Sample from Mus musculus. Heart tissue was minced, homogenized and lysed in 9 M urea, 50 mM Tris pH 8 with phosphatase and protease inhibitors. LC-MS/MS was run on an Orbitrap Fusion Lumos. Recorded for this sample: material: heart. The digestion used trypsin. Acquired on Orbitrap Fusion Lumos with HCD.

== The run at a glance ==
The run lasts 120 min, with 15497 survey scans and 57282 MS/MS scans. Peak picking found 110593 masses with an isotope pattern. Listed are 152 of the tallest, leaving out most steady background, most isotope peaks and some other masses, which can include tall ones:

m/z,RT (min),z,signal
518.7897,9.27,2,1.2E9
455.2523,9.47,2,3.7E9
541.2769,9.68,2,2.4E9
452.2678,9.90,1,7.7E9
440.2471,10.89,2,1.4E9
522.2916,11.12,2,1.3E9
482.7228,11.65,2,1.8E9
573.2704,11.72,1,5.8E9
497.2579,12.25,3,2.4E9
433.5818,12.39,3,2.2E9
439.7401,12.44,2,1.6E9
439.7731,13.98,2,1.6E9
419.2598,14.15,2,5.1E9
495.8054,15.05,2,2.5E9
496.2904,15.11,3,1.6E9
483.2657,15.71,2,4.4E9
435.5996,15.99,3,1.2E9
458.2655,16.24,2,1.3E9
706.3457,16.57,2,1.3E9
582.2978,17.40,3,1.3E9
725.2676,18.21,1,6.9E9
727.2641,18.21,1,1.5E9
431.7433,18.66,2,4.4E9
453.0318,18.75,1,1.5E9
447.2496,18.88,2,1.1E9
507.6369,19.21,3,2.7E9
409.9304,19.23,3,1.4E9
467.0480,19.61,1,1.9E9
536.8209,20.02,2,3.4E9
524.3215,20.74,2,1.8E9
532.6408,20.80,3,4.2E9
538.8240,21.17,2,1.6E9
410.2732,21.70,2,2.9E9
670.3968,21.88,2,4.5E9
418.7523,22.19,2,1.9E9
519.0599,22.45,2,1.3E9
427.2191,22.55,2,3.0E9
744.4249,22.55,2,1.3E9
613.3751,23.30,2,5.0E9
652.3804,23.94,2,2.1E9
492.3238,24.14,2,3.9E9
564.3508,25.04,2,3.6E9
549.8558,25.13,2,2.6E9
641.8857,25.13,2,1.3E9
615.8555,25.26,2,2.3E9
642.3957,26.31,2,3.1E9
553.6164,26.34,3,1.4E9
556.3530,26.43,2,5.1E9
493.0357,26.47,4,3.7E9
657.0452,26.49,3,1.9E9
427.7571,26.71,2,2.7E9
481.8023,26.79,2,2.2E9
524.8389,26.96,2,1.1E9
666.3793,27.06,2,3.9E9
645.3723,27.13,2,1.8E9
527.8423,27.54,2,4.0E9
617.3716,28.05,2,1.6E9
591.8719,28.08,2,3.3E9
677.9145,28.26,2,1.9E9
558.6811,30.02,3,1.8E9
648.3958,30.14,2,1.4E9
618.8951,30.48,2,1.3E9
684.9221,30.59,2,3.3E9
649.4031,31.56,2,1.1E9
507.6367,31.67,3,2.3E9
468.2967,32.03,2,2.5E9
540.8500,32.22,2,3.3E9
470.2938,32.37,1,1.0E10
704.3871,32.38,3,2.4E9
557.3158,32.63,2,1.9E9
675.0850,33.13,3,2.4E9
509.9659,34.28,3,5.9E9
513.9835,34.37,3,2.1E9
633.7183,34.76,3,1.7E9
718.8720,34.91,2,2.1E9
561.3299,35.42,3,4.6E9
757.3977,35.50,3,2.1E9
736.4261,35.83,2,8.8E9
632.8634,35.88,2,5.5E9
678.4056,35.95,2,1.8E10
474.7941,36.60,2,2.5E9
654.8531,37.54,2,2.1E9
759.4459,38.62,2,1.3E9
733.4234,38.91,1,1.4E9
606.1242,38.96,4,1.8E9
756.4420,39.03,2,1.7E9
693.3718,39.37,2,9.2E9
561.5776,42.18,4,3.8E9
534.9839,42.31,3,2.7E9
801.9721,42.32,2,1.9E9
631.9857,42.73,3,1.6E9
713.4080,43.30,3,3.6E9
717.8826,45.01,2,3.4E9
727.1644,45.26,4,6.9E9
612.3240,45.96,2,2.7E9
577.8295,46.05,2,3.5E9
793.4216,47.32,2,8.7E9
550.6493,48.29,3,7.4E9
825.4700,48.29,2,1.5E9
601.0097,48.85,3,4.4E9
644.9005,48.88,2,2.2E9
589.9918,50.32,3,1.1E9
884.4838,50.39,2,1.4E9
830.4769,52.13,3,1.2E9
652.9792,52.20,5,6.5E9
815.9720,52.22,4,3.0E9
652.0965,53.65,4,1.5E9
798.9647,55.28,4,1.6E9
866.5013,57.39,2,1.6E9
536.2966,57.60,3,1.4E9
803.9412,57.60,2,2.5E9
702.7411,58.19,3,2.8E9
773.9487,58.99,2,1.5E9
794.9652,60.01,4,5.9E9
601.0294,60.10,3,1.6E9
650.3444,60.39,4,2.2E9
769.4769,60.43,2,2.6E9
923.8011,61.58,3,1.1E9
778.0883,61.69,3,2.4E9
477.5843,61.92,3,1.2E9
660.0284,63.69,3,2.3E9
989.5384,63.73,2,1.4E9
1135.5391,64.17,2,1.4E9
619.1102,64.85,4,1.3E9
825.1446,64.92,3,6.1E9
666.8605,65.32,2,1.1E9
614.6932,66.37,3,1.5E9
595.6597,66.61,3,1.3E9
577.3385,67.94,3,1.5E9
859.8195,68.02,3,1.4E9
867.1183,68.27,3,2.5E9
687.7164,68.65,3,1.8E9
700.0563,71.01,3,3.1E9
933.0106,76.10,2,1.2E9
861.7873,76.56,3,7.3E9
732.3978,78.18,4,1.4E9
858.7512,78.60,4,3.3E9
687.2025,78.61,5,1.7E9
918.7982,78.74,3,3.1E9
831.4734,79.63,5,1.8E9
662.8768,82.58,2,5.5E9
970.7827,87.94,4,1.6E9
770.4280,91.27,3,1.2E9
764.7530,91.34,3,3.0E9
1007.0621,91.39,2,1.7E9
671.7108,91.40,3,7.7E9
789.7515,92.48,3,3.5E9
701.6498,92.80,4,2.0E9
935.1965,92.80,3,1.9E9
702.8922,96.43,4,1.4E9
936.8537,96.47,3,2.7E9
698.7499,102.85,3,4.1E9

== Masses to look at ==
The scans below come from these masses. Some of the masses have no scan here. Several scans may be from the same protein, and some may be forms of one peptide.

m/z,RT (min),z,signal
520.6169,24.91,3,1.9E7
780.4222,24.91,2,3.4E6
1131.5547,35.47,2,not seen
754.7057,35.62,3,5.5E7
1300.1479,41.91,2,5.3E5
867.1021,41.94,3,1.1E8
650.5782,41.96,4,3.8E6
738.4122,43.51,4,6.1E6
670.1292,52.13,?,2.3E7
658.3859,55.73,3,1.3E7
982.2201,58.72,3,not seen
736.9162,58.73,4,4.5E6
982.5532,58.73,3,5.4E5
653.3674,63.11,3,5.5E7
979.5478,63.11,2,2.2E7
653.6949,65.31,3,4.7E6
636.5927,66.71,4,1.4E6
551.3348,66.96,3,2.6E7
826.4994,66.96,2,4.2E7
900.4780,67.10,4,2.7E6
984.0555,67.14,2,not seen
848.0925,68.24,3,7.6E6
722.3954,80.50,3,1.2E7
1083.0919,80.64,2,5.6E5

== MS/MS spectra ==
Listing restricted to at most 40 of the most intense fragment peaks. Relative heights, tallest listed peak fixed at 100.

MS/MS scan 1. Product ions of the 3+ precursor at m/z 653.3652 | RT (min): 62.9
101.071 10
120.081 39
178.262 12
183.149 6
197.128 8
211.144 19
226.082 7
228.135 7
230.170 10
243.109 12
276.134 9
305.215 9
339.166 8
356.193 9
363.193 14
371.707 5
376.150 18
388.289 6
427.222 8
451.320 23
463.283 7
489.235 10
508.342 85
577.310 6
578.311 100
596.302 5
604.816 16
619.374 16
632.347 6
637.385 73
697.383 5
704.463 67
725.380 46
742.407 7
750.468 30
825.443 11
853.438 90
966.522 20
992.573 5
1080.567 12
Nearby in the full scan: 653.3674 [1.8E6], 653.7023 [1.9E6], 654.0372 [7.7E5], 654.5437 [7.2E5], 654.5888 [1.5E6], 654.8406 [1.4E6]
Peptide candidates:
- (tmtpro)-GTDFQLNQLEGK(tmtpro): 99%
Explained peaks: 101.07 imm(Q), 120.08 imm(F), 228.14 int LN, 243.11 int NQ, 276.13 int FQ, 305.22 whole tag, 356.19 int QLN, 451.32 y1, 463.28 b2, 508.34 y2, 578.31 b3, 619.37 y3-H2O, 637.39 y3, 697.38 a4, 725.38 b4, 750.47 y4, 825.44 a5, 853.44 b5, 966.52 b6, 992.57 y6, 1080.57 b7

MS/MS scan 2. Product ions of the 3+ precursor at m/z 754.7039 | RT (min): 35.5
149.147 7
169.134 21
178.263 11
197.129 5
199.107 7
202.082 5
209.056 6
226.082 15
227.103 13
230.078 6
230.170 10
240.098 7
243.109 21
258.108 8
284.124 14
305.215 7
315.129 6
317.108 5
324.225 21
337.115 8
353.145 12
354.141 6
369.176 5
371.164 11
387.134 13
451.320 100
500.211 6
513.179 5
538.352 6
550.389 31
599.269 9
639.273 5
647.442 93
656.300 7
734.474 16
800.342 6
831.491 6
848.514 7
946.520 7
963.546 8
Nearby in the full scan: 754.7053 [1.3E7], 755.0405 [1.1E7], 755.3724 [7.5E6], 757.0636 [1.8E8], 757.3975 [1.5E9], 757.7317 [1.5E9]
Peptide candidates:
- NQQEGVC(cam)PEGSIDNSPVK(tmtpro): 99%
Explained peaks: 169.13 int PV-CO, 197.13 int PV, 199.11 int PE-CO, 202.08 int NS, 226.08 b2-NH3, 227.10 int PE, 230.08 int DN, 240.10 int QE-H2O, 243.11 b2, 258.11 int QE, 284.12 int PEG, 305.22 whole tag, 315.13 int QEG, 317.11 int DNS, 324.23 y3^2, 354.14 b3-NH3, 371.16 b3, 387.13 int C(cam)PE, 451.32 y1, 500.21 b4, 550.39 y2, 599.27 int PEGSID, 639.27 b6-NH3, 647.44 y3, 656.30 b6, 734.47 y4, 831.49 y5-NH3, 848.51 y5, 946.52 y6-NH3, 963.55 y6

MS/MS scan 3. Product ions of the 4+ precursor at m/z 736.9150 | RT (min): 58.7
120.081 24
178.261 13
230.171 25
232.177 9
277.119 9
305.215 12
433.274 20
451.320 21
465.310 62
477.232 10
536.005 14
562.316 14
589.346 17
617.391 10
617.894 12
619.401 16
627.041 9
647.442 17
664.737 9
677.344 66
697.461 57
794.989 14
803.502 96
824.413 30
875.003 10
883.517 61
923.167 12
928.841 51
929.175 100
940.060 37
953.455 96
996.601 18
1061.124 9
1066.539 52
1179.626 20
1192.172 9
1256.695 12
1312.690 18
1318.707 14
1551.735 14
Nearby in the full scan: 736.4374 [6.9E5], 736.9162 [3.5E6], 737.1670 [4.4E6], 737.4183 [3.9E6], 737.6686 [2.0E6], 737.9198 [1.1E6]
Peptide candidates:
- (tmtpro)-QEDFELLC(cam)PDGTRK(tmtpro)PVK(tmtpro): 99%
Explained peaks: 120.08 imm(F), 277.12 int FE, 305.22 whole tag, 433.27 b1, 451.32 y1, 465.31 y7^3, 536.01 y9^3, 562.32 b2, 589.35 y10^3, 627.04 y11^3, 647.44 y3, 664.74 y12^3, 677.34 b3, 697.46 y7^2, 794.99 y9-NH3^2, 803.50 y9^2, 824.41 b4, 875.00 y10-NH3^2, 883.52 y10^2, 940.06 y11^2, 953.46 b5, 996.60 y12^2, 1061.12 y13^2, 1066.54 b6, 1179.63 b7, 1192.17 y15^2, 1256.70 y16^2, 1551.74 b10

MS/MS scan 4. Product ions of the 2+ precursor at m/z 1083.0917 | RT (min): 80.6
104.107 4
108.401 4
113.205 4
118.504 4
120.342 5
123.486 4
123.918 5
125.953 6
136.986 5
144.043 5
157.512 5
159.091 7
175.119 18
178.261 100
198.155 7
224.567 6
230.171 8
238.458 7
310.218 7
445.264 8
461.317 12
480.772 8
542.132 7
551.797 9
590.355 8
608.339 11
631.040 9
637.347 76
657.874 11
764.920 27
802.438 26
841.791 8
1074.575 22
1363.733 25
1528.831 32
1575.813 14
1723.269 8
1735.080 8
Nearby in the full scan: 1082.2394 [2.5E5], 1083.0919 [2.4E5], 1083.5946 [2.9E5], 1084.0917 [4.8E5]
Peptide candidates:
- (tmtpro)-REPDSNVIVVDWLYR: 99%
Explained peaks: 159.09 imm(W), 175.12 y1, 461.32 b1, 551.80 b7^2, 590.36 b2, 608.34 b8^2, 637.35 y4, 657.87 b9^2, 764.92 b11^2, 802.44 b4, 1074.58 prec-NH3^2, 1363.73 y11, 1528.83 b11, 1575.81 y13

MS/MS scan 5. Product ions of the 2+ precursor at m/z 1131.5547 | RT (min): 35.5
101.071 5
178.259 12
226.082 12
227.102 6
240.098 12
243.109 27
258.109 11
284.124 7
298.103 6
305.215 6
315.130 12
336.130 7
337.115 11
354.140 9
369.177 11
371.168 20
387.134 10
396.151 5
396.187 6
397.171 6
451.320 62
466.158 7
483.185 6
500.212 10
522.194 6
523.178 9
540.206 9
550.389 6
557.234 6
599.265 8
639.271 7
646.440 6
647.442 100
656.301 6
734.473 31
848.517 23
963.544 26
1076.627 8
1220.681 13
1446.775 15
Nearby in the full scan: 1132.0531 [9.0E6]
The same neutral mass as scan 2, at another charge and at about the same time. Recurring here: scan 2's b4, b6, y1, y2, y3, y4, y5 and y6.
Peptide candidates:
- NQQEGVC(cam)PEGSIDNSPVK(tmtpro): 99%
Explained peaks: 101.07 imm(Q), 226.08 b2-NH3, 227.10 int PE, 240.10 int QE-H2O, 243.11 b2, 258.11 int QE, 284.12 int PEG, 305.22 whole tag, 315.13 int QEG, 354.14 b3-NH3, 371.17 b3, 387.13 int C(cam)PE, 451.32 y1, 483.19 b4-NH3, 500.21 b4, 540.21 b5-NH3, 550.39 y2, 557.23 b5, 599.27 int PEGSID, 639.27 b6-NH3, 647.44 y3, 656.30 b6, 734.47 y4, 848.52 y5, 963.54 y6, 1076.63 y7, 1220.68 y9, 1446.78 y11

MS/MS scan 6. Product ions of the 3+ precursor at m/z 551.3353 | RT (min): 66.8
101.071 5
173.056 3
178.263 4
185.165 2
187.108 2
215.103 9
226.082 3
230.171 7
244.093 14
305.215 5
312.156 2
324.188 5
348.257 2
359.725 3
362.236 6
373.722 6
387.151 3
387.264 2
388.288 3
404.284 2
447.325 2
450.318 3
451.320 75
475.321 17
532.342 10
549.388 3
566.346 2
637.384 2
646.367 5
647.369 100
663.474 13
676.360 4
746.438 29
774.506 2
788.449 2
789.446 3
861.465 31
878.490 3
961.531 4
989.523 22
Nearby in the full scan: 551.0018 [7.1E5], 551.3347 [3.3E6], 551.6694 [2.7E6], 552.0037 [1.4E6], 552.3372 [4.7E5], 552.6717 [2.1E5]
Peptide candidates:
- (tmtpro)-GLGDVDQLVK(tmtpro): 99%
Explained peaks: 101.07 imm(Q), 173.06 int GD, 187.11 int DV-CO, 215.10 int DV, 244.09 int DQ, 305.22 whole tag, 362.24 b1, 387.15 int GDVD, 447.33 a2, 451.32 y1, 475.32 b2, 532.34 b3, 647.37 b4, 663.47 y3, 746.44 b5, 774.51 y4-NH3, 861.47 b6, 961.53 a7, 989.52 b7

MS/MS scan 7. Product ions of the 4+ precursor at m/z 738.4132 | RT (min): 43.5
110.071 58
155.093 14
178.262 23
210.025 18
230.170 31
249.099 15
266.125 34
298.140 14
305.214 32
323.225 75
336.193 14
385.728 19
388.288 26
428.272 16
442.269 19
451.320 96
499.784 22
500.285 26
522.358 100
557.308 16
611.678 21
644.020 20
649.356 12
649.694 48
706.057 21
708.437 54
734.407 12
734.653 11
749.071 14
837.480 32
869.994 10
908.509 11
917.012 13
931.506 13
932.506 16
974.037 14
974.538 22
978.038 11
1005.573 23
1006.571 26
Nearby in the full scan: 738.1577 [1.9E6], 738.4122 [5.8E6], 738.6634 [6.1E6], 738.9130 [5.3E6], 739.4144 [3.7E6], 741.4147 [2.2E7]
Peptide candidates:
- (tmtpro)-HQTVLDNTEGK(tmtpro)NPAEWAK(tmtpro): 99%
Explained peaks: 110.07 imm(H), 298.14 int PAE, 305.21 whole tag, 336.19 b3^2, 385.73 b4^2, 442.27 b1, 451.32 y1, 499.78 b6^2, 500.29 b6^2 13C, 522.36 y2, 649.36 b12^3, 708.44 y3, 837.48 y4, 908.51 y5, 1005.57 y6, 1006.57 y6 13C

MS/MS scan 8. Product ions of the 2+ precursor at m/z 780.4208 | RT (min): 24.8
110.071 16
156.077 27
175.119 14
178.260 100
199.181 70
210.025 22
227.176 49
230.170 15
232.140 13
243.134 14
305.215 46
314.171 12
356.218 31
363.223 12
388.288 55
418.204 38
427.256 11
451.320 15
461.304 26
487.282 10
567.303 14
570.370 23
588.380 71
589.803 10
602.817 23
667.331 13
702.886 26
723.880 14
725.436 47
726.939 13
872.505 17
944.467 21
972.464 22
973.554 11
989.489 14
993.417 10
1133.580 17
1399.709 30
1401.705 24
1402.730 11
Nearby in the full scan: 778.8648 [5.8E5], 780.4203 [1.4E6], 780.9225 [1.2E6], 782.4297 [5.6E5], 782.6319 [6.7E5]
Peptide candidates:
- LLEAC(cam)TFHK(tmtpro)H: 99%
Explained peaks: 110.07 imm(H), 156.08 y1, 199.18 a2, 227.18 b2, 243.13 int LE, 305.22 whole tag, 314.17 int LEA, 356.22 b3, 427.26 b4, 487.28 y5^2, 567.30 y6^2, 570.37 y2-H2O, 588.38 y2, 602.82 y7^2, 667.33 y8^2, 702.89 b9^2, 723.88 y9^2, 725.44 y3, 872.51 y4, 944.47 a8, 972.46 b8, 973.55 y5, 1133.58 y6

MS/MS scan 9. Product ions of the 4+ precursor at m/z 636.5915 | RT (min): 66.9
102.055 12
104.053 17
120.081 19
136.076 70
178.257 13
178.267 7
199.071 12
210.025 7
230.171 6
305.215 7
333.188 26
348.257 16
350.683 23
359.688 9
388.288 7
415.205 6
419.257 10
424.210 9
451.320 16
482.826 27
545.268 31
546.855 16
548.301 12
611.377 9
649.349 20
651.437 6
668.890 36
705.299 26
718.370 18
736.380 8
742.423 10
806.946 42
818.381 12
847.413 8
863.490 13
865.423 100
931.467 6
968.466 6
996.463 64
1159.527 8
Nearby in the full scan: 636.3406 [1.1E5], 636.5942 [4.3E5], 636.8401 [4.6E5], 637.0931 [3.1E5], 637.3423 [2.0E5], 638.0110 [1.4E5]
Peptide candidates:
- (tmtpro)-NLK(tmtpro)QEDFELLC(cam)PDGTR: 99%
Explained peaks: 102.06 imm(E), 120.08 imm(F), 305.22 whole tag, 333.19 y3, 419.26 b1, 482.83 b3^2, 545.27 y5, 546.86 b4^2, 611.38 b5^2, 668.89 b6^2, 705.30 y6, 742.42 b7^2, 806.95 b8^2, 818.38 y7, 863.49 b9^2, 931.47 y8

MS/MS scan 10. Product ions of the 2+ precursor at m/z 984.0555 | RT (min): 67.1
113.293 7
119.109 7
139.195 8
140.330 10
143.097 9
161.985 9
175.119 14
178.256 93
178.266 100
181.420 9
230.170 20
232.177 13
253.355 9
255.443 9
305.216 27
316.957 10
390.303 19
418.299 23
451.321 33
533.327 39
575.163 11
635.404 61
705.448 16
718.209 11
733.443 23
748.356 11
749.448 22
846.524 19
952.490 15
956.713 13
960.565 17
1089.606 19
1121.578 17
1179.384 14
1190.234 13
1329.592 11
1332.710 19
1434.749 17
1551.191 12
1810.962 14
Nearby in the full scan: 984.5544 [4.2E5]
Peptide candidates:
- (tmtpro)-IDSLLNEENPSK(tmtpro): 99%
Explained peaks: 305.22 whole tag, 390.30 a1, 418.30 b1, 451.32 y1, 533.33 b2, 635.40 y3, 705.45 a4, 733.44 b4, 749.45 y4, 846.52 b5, 960.57 b6, 1089.61 b7, 1121.58 y7, 1332.71 b9

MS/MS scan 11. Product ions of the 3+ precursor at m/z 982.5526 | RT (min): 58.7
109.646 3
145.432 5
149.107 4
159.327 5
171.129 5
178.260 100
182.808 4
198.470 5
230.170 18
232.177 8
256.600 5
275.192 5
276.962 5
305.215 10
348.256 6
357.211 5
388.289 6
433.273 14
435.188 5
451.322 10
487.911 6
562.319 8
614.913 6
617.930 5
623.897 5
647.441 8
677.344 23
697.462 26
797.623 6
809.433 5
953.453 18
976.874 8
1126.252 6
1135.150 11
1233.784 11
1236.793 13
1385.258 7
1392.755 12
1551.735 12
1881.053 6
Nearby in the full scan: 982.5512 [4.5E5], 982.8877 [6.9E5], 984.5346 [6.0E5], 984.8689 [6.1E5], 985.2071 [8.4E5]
Peptide candidates:
- (tmtpro)-QEDFELLC(cam)PDGTRK(tmtpro)PVK(tmtpro) with an M+1 precursor: 90%
Explained peaks: 305.22 whole tag, 433.27 b1, 451.32 y1, 562.32 b2, 647.44 y3, 677.34 b3, 697.46 y7^2, 953.45 b5, 1551.74 b10

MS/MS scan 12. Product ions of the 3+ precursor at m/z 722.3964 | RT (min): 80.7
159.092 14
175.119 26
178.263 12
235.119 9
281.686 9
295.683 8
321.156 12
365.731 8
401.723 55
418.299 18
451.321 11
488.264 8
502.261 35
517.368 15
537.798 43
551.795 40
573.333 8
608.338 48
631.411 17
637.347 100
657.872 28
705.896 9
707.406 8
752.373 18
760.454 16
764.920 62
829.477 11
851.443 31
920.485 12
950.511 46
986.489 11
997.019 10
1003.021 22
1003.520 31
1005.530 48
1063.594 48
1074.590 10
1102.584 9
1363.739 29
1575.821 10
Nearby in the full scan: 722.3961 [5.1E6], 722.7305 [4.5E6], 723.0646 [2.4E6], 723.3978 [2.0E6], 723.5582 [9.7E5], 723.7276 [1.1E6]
The same neutral mass as scan 4, at another charge and at about the same time. Recurring here: that scan's b7^2, b8^2, b9^2, b11^2, y1, y4, y11 and y13.
Peptide candidates:
- (tmtpro)-REPDSNVIVVDWLYR: 99%
Explained peaks: 159.09 imm(W), 175.12 y1, 295.68 b2^2, 321.16 y2-NH3, 401.72 b4^2, 502.26 b6^2, 551.80 b7^2, 573.33 b2-NH3, 608.34 b8^2, 637.35 y4, 657.87 b9^2, 707.41 b10^2, 752.37 y5, 764.92 b11^2, 851.44 y6, 950.51 y7, 986.49 b6-NH3, 1003.52 b6, 1063.59 y8, 1074.59 a7, 1102.58 b7, 1363.74 y11, 1575.82 y13

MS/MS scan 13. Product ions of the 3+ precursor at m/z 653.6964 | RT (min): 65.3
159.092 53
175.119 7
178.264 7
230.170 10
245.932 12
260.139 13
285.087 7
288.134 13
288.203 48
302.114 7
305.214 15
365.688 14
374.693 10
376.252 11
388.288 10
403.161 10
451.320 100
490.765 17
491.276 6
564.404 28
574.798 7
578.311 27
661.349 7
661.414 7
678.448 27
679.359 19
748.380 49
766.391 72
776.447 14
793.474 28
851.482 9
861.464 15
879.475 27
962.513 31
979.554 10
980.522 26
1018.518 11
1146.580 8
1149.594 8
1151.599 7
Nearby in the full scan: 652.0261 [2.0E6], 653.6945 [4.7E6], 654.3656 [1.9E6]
Peptide candidates:
- (tmtpro)-ASDTSITWN(deam)NLK(tmtpro): 98%
Explained peaks: 159.09 imm(W), 260.14 int TW-CO, 288.13 int TW, 302.11 int WN(deam), 305.21 whole tag, 376.25 b1, 403.16 int TWN(deam), 451.32 y1, 564.40 y2, 578.31 b3, 661.35 b4-H2O, 678.45 y3, 679.36 b4, 748.38 b5-H2O, 766.39 b5, 776.45 y4-NH3, 793.47 y4, 851.48 a6, 861.46 b6-H2O, 879.48 b6, 962.51 b7-H2O, 979.55 y5, 980.52 b7

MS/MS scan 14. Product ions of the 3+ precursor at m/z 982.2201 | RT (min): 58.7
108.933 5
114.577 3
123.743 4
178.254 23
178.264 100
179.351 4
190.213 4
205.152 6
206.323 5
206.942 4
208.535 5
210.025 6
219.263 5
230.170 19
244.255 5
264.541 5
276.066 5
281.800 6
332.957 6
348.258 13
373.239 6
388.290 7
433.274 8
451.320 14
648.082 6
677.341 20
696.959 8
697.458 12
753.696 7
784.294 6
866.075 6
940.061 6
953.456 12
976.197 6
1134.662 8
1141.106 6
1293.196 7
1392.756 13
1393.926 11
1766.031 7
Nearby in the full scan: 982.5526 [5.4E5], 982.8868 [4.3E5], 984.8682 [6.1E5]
Same neutral mass as scan 3, in a different charge state and at about the same time. The peaks in common include scan 3's b1, b3, b5, y1, y7^2 and y11^2.
Peptide candidates:
- (tmtpro)-QEDFELLC(cam)PDGTRK(tmtpro)PVK(tmtpro): 90%
Explained peaks: 433.27 b1, 451.32 y1, 677.34 b3, 697.46 y7^2, 940.06 y11^2, 953.46 b5, 1134.66 y14^2, 1141.11 b14-NH3^2, 1393.93 y7, 1766.03 y10

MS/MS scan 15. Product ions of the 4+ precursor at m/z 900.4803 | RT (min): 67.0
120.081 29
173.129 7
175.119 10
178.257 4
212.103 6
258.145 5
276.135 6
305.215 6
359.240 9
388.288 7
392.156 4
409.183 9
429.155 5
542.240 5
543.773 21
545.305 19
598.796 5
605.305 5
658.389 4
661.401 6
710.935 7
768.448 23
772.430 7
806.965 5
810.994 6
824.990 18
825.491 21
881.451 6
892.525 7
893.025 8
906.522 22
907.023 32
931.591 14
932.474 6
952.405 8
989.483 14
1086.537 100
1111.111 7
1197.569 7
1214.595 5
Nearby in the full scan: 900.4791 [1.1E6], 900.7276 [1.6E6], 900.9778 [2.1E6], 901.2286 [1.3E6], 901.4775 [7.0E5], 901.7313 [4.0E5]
Peptide candidates:
- SIGIQK(tmtpro)PVGHVDIYPNGGTFQPGC(cam)NIGEAIR: 99%
Explained peaks: 120.08 imm(F), 173.13 a2, 175.12 y1, 212.10 int PN, 258.15 b3, 276.14 int FQ, 305.22 whole tag, 359.24 y3, 409.18 int GHVD, 429.16 int PGC(cam)N, 542.24 int PGC(cam)NI, 543.77 y10^2, 545.31 y5, 598.80 y11-H2O^2, 605.31 int PVGHVD, 658.39 y6, 661.40 b10^2, 710.94 b11^2, 768.45 b12^2, 772.43 y7, 824.99 b13^2, 825.49 b13^2 13C, 906.52 b14^2, 907.02 b14^2 13C, 931.59 b6, 989.48 y9, 1086.54 y10, 1111.11 b19-NH3^2, 1197.57 y11-NH3, 1214.60 y11

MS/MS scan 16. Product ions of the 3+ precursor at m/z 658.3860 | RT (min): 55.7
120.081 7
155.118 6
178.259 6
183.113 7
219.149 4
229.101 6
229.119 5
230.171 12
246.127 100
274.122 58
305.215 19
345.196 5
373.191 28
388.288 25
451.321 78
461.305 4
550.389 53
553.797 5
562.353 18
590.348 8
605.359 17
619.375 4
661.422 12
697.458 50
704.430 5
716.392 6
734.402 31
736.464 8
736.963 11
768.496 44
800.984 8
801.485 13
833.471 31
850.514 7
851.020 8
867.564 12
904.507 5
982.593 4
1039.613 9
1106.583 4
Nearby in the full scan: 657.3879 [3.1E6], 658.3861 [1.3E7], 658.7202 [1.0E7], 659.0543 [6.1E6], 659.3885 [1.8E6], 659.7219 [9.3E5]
Peptide candidates:
- C(cam)LVEK(tmtpro)GDVAFVK(tmtpro): 99%
Explained peaks: 120.08 imm(F), 229.12 int VE, 246.13 a2, 274.12 b2, 305.22 whole tag, 345.20 a3, 373.19 b3, 451.32 y1, 550.39 y2, 553.80 b7^2, 562.35 int EK(tmtpro), 605.36 int K(tmtpro)GD, 619.38 int EK(tmtpro)G, 661.42 int VEK(tmtpro), 697.46 y3, 704.43 int K(tmtpro)GDV, 734.40 int EK(tmtpro)GD, 736.46 y8^2, 736.96 y8^2 13C, 768.50 y4, 800.98 y9^2, 801.49 y9^2 13C, 850.51 y10^2, 851.02 y10^2 13C, 867.56 y5, 982.59 y6, 1039.61 y7, 1106.58 b7

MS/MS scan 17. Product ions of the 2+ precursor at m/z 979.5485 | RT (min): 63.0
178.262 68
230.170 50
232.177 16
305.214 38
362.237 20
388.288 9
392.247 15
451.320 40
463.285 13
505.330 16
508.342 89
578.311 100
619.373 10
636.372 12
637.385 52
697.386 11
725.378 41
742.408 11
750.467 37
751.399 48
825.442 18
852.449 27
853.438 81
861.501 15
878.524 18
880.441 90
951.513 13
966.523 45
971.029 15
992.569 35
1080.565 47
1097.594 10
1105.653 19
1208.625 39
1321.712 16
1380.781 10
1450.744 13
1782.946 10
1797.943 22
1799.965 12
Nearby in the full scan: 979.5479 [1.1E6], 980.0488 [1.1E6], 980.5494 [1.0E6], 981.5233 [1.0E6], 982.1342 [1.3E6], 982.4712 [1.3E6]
The same neutral mass as scan 1, in a different charge state and at about the same time. Shared peaks include scan 1's b5, b6, b7, y1, y2, y3, y4 and y6.
Peptide candidates:
- (tmtpro)-GTDFQLNQLEGK(tmtpro): 99%
Explained peaks: 305.21 whole tag, 362.24 b1, 451.32 y1, 463.29 b2, 508.34 y2, 578.31 b3, 619.37 y3-H2O, 637.39 y3, 697.39 a4, 725.38 b4, 750.47 y4, 825.44 a5, 853.44 b5, 861.50 y5-NH3, 878.52 y5, 966.52 b6, 971.03 prec-NH3^2, 992.57 y6, 1080.57 b7, 1105.65 y7, 1208.63 b8, 1321.71 b9, 1380.78 y9, 1450.74 b10

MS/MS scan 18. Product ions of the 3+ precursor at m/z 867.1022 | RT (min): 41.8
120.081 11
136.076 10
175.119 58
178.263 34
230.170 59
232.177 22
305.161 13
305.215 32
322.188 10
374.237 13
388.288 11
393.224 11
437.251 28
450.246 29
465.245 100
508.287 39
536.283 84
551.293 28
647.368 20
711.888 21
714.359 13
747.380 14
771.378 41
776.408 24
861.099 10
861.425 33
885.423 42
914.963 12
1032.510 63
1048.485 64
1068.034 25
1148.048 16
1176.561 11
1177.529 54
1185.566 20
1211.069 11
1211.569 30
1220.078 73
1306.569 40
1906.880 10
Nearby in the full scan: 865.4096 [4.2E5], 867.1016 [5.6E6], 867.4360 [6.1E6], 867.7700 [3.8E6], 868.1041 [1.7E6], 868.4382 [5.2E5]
Peptide candidates:
- (tmtpro)-C(cam)APNNK(tmtpro)EEYNGYTGAFR: 99%
Explained peaks: 120.08 imm(F), 136.08 imm(Y), 175.12 y1, 305.16 y2-NH3, 305.22 whole tag, 322.19 y2, 393.22 y3, 437.25 a1, 450.25 y4, 465.25 b1, 508.29 a2, 536.28 b2, 551.29 y5, 647.37 b6^2, 711.89 b7^2, 714.36 y6, 747.38 b4, 771.38 y7, 776.41 b8^2, 861.10 prec-H2O^3, 861.43 b5, 885.42 y8, 914.96 b10^2, 1032.51 y15^2, 1048.49 y9, 1068.03 y16^2, 1177.53 y10, 1306.57 y11

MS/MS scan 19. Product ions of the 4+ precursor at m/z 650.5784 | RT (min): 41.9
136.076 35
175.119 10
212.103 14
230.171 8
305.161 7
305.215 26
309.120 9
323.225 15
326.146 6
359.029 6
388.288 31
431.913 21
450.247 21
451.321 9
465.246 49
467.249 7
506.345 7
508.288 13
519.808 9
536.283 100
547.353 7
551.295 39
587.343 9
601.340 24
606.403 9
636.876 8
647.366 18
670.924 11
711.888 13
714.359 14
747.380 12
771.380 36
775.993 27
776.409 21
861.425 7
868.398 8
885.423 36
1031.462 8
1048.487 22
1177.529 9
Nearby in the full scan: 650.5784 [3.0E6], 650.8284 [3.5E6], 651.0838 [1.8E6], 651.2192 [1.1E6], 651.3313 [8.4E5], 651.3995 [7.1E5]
The same neutral mass as scan 18, in a different charge state and at about the same time. Shared peaks include scan 18's y1, y4, y5, y6, y7, y8, y9 and y10.
Peptide candidates:
- (tmtpro)-C(cam)APNNK(tmtpro)EEYNGYTGAFR: 99%
Explained peaks: 136.08 imm(Y), 175.12 y1, 212.10 int PN, 305.16 y2-NH3, 305.22 whole tag, 326.15 int PNN, 450.25 y4, 465.25 b1, 508.29 a2, 536.28 b2, 547.35 int NK(tmtpro), 551.30 y5, 647.37 b6^2, 711.89 b7^2, 714.36 y6, 747.38 b4, 771.38 y7, 776.41 b8^2, 861.43 b5, 868.40 y8-NH3, 885.42 y8, 1031.46 y9-NH3, 1048.49 y9, 1177.53 y10

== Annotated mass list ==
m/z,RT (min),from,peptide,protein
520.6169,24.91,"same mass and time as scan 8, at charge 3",LLEAC(cam)TFHK(tmtpro)H,Tf
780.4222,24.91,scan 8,LLEAC(cam)TFHK(tmtpro)H,Tf
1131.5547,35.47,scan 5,NQQEGVC(cam)PEGSIDNSPVK(tmtpro),Tf
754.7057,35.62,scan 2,NQQEGVC(cam)PEGSIDNSPVK(tmtpro),Tf
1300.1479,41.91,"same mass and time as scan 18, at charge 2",(tmtpro)-C(cam)APNNK(tmtpro)EEYNGYTGAFR,Tf
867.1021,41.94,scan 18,(tmtpro)-C(cam)APNNK(tmtpro)EEYNGYTGAFR,Tf
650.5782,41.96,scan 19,(tmtpro)-C(cam)APNNK(tmtpro)EEYNGYTGAFR,Tf
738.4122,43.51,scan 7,(tmtpro)-HQTVLDNTEGK(tmtpro)NPAEWAK(tmtpro),Tf
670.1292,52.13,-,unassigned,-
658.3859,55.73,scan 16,C(cam)LVEK(tmtpro)GDVAFVK(tmtpro),Tf
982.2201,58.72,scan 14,(tmtpro)-QEDFELLC(cam)PDGTRK(tmtpro)PVK(tmtpro),Tf
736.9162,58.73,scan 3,(tmtpro)-QEDFELLC(cam)PDGTRK(tmtpro)PVK(tmtpro),Tf
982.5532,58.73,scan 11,(tmtpro)-QEDFELLC(cam)PDGTRK(tmtpro)PVK(tmtpro) with an M+1 precursor,Tf
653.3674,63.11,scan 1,(tmtpro)-GTDFQLNQLEGK(tmtpro),Tf
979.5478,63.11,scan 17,(tmtpro)-GTDFQLNQLEGK(tmtpro),Tf
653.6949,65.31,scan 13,(tmtpro)-ASDTSITWN(deam)NLK(tmtpro),Tf
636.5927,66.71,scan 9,(tmtpro)-NLK(tmtpro)QEDFELLC(cam)PDGTR,Tf
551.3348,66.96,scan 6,(tmtpro)-GLGDVDQLVK(tmtpro),Lpl
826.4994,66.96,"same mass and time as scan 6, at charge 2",(tmtpro)-GLGDVDQLVK(tmtpro),Lpl
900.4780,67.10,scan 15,SIGIQK(tmtpro)PVGHVDIYPNGGTFQPGC(cam)NIGEAIR,Lpl
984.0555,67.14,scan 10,(tmtpro)-IDSLLNEENPSK(tmtpro),Lpl
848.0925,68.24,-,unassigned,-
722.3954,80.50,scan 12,(tmtpro)-REPDSNVIVVDWLYR,Lpl
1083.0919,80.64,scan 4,(tmtpro)-REPDSNVIVVDWLYR,Lpl

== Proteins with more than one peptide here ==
- Scans 1, 2, 3, 5, 7, 8, 9, 11, 13, 14, 16, 17, 18 and 19: 9 peptides of Serotransferrin (Tf, Q921I1). These scans cover residues 123-134, 344-361, 456-467, 526-592 and 688-697 of its 697 residues.
- Scans 4, 6, 10, 12 and 15: 4 peptides of Lipoprotein lipase (Lpl, P11152). These scans cover residues 102-116, 220-250, 256-265 and 276-287 of its 474 residues.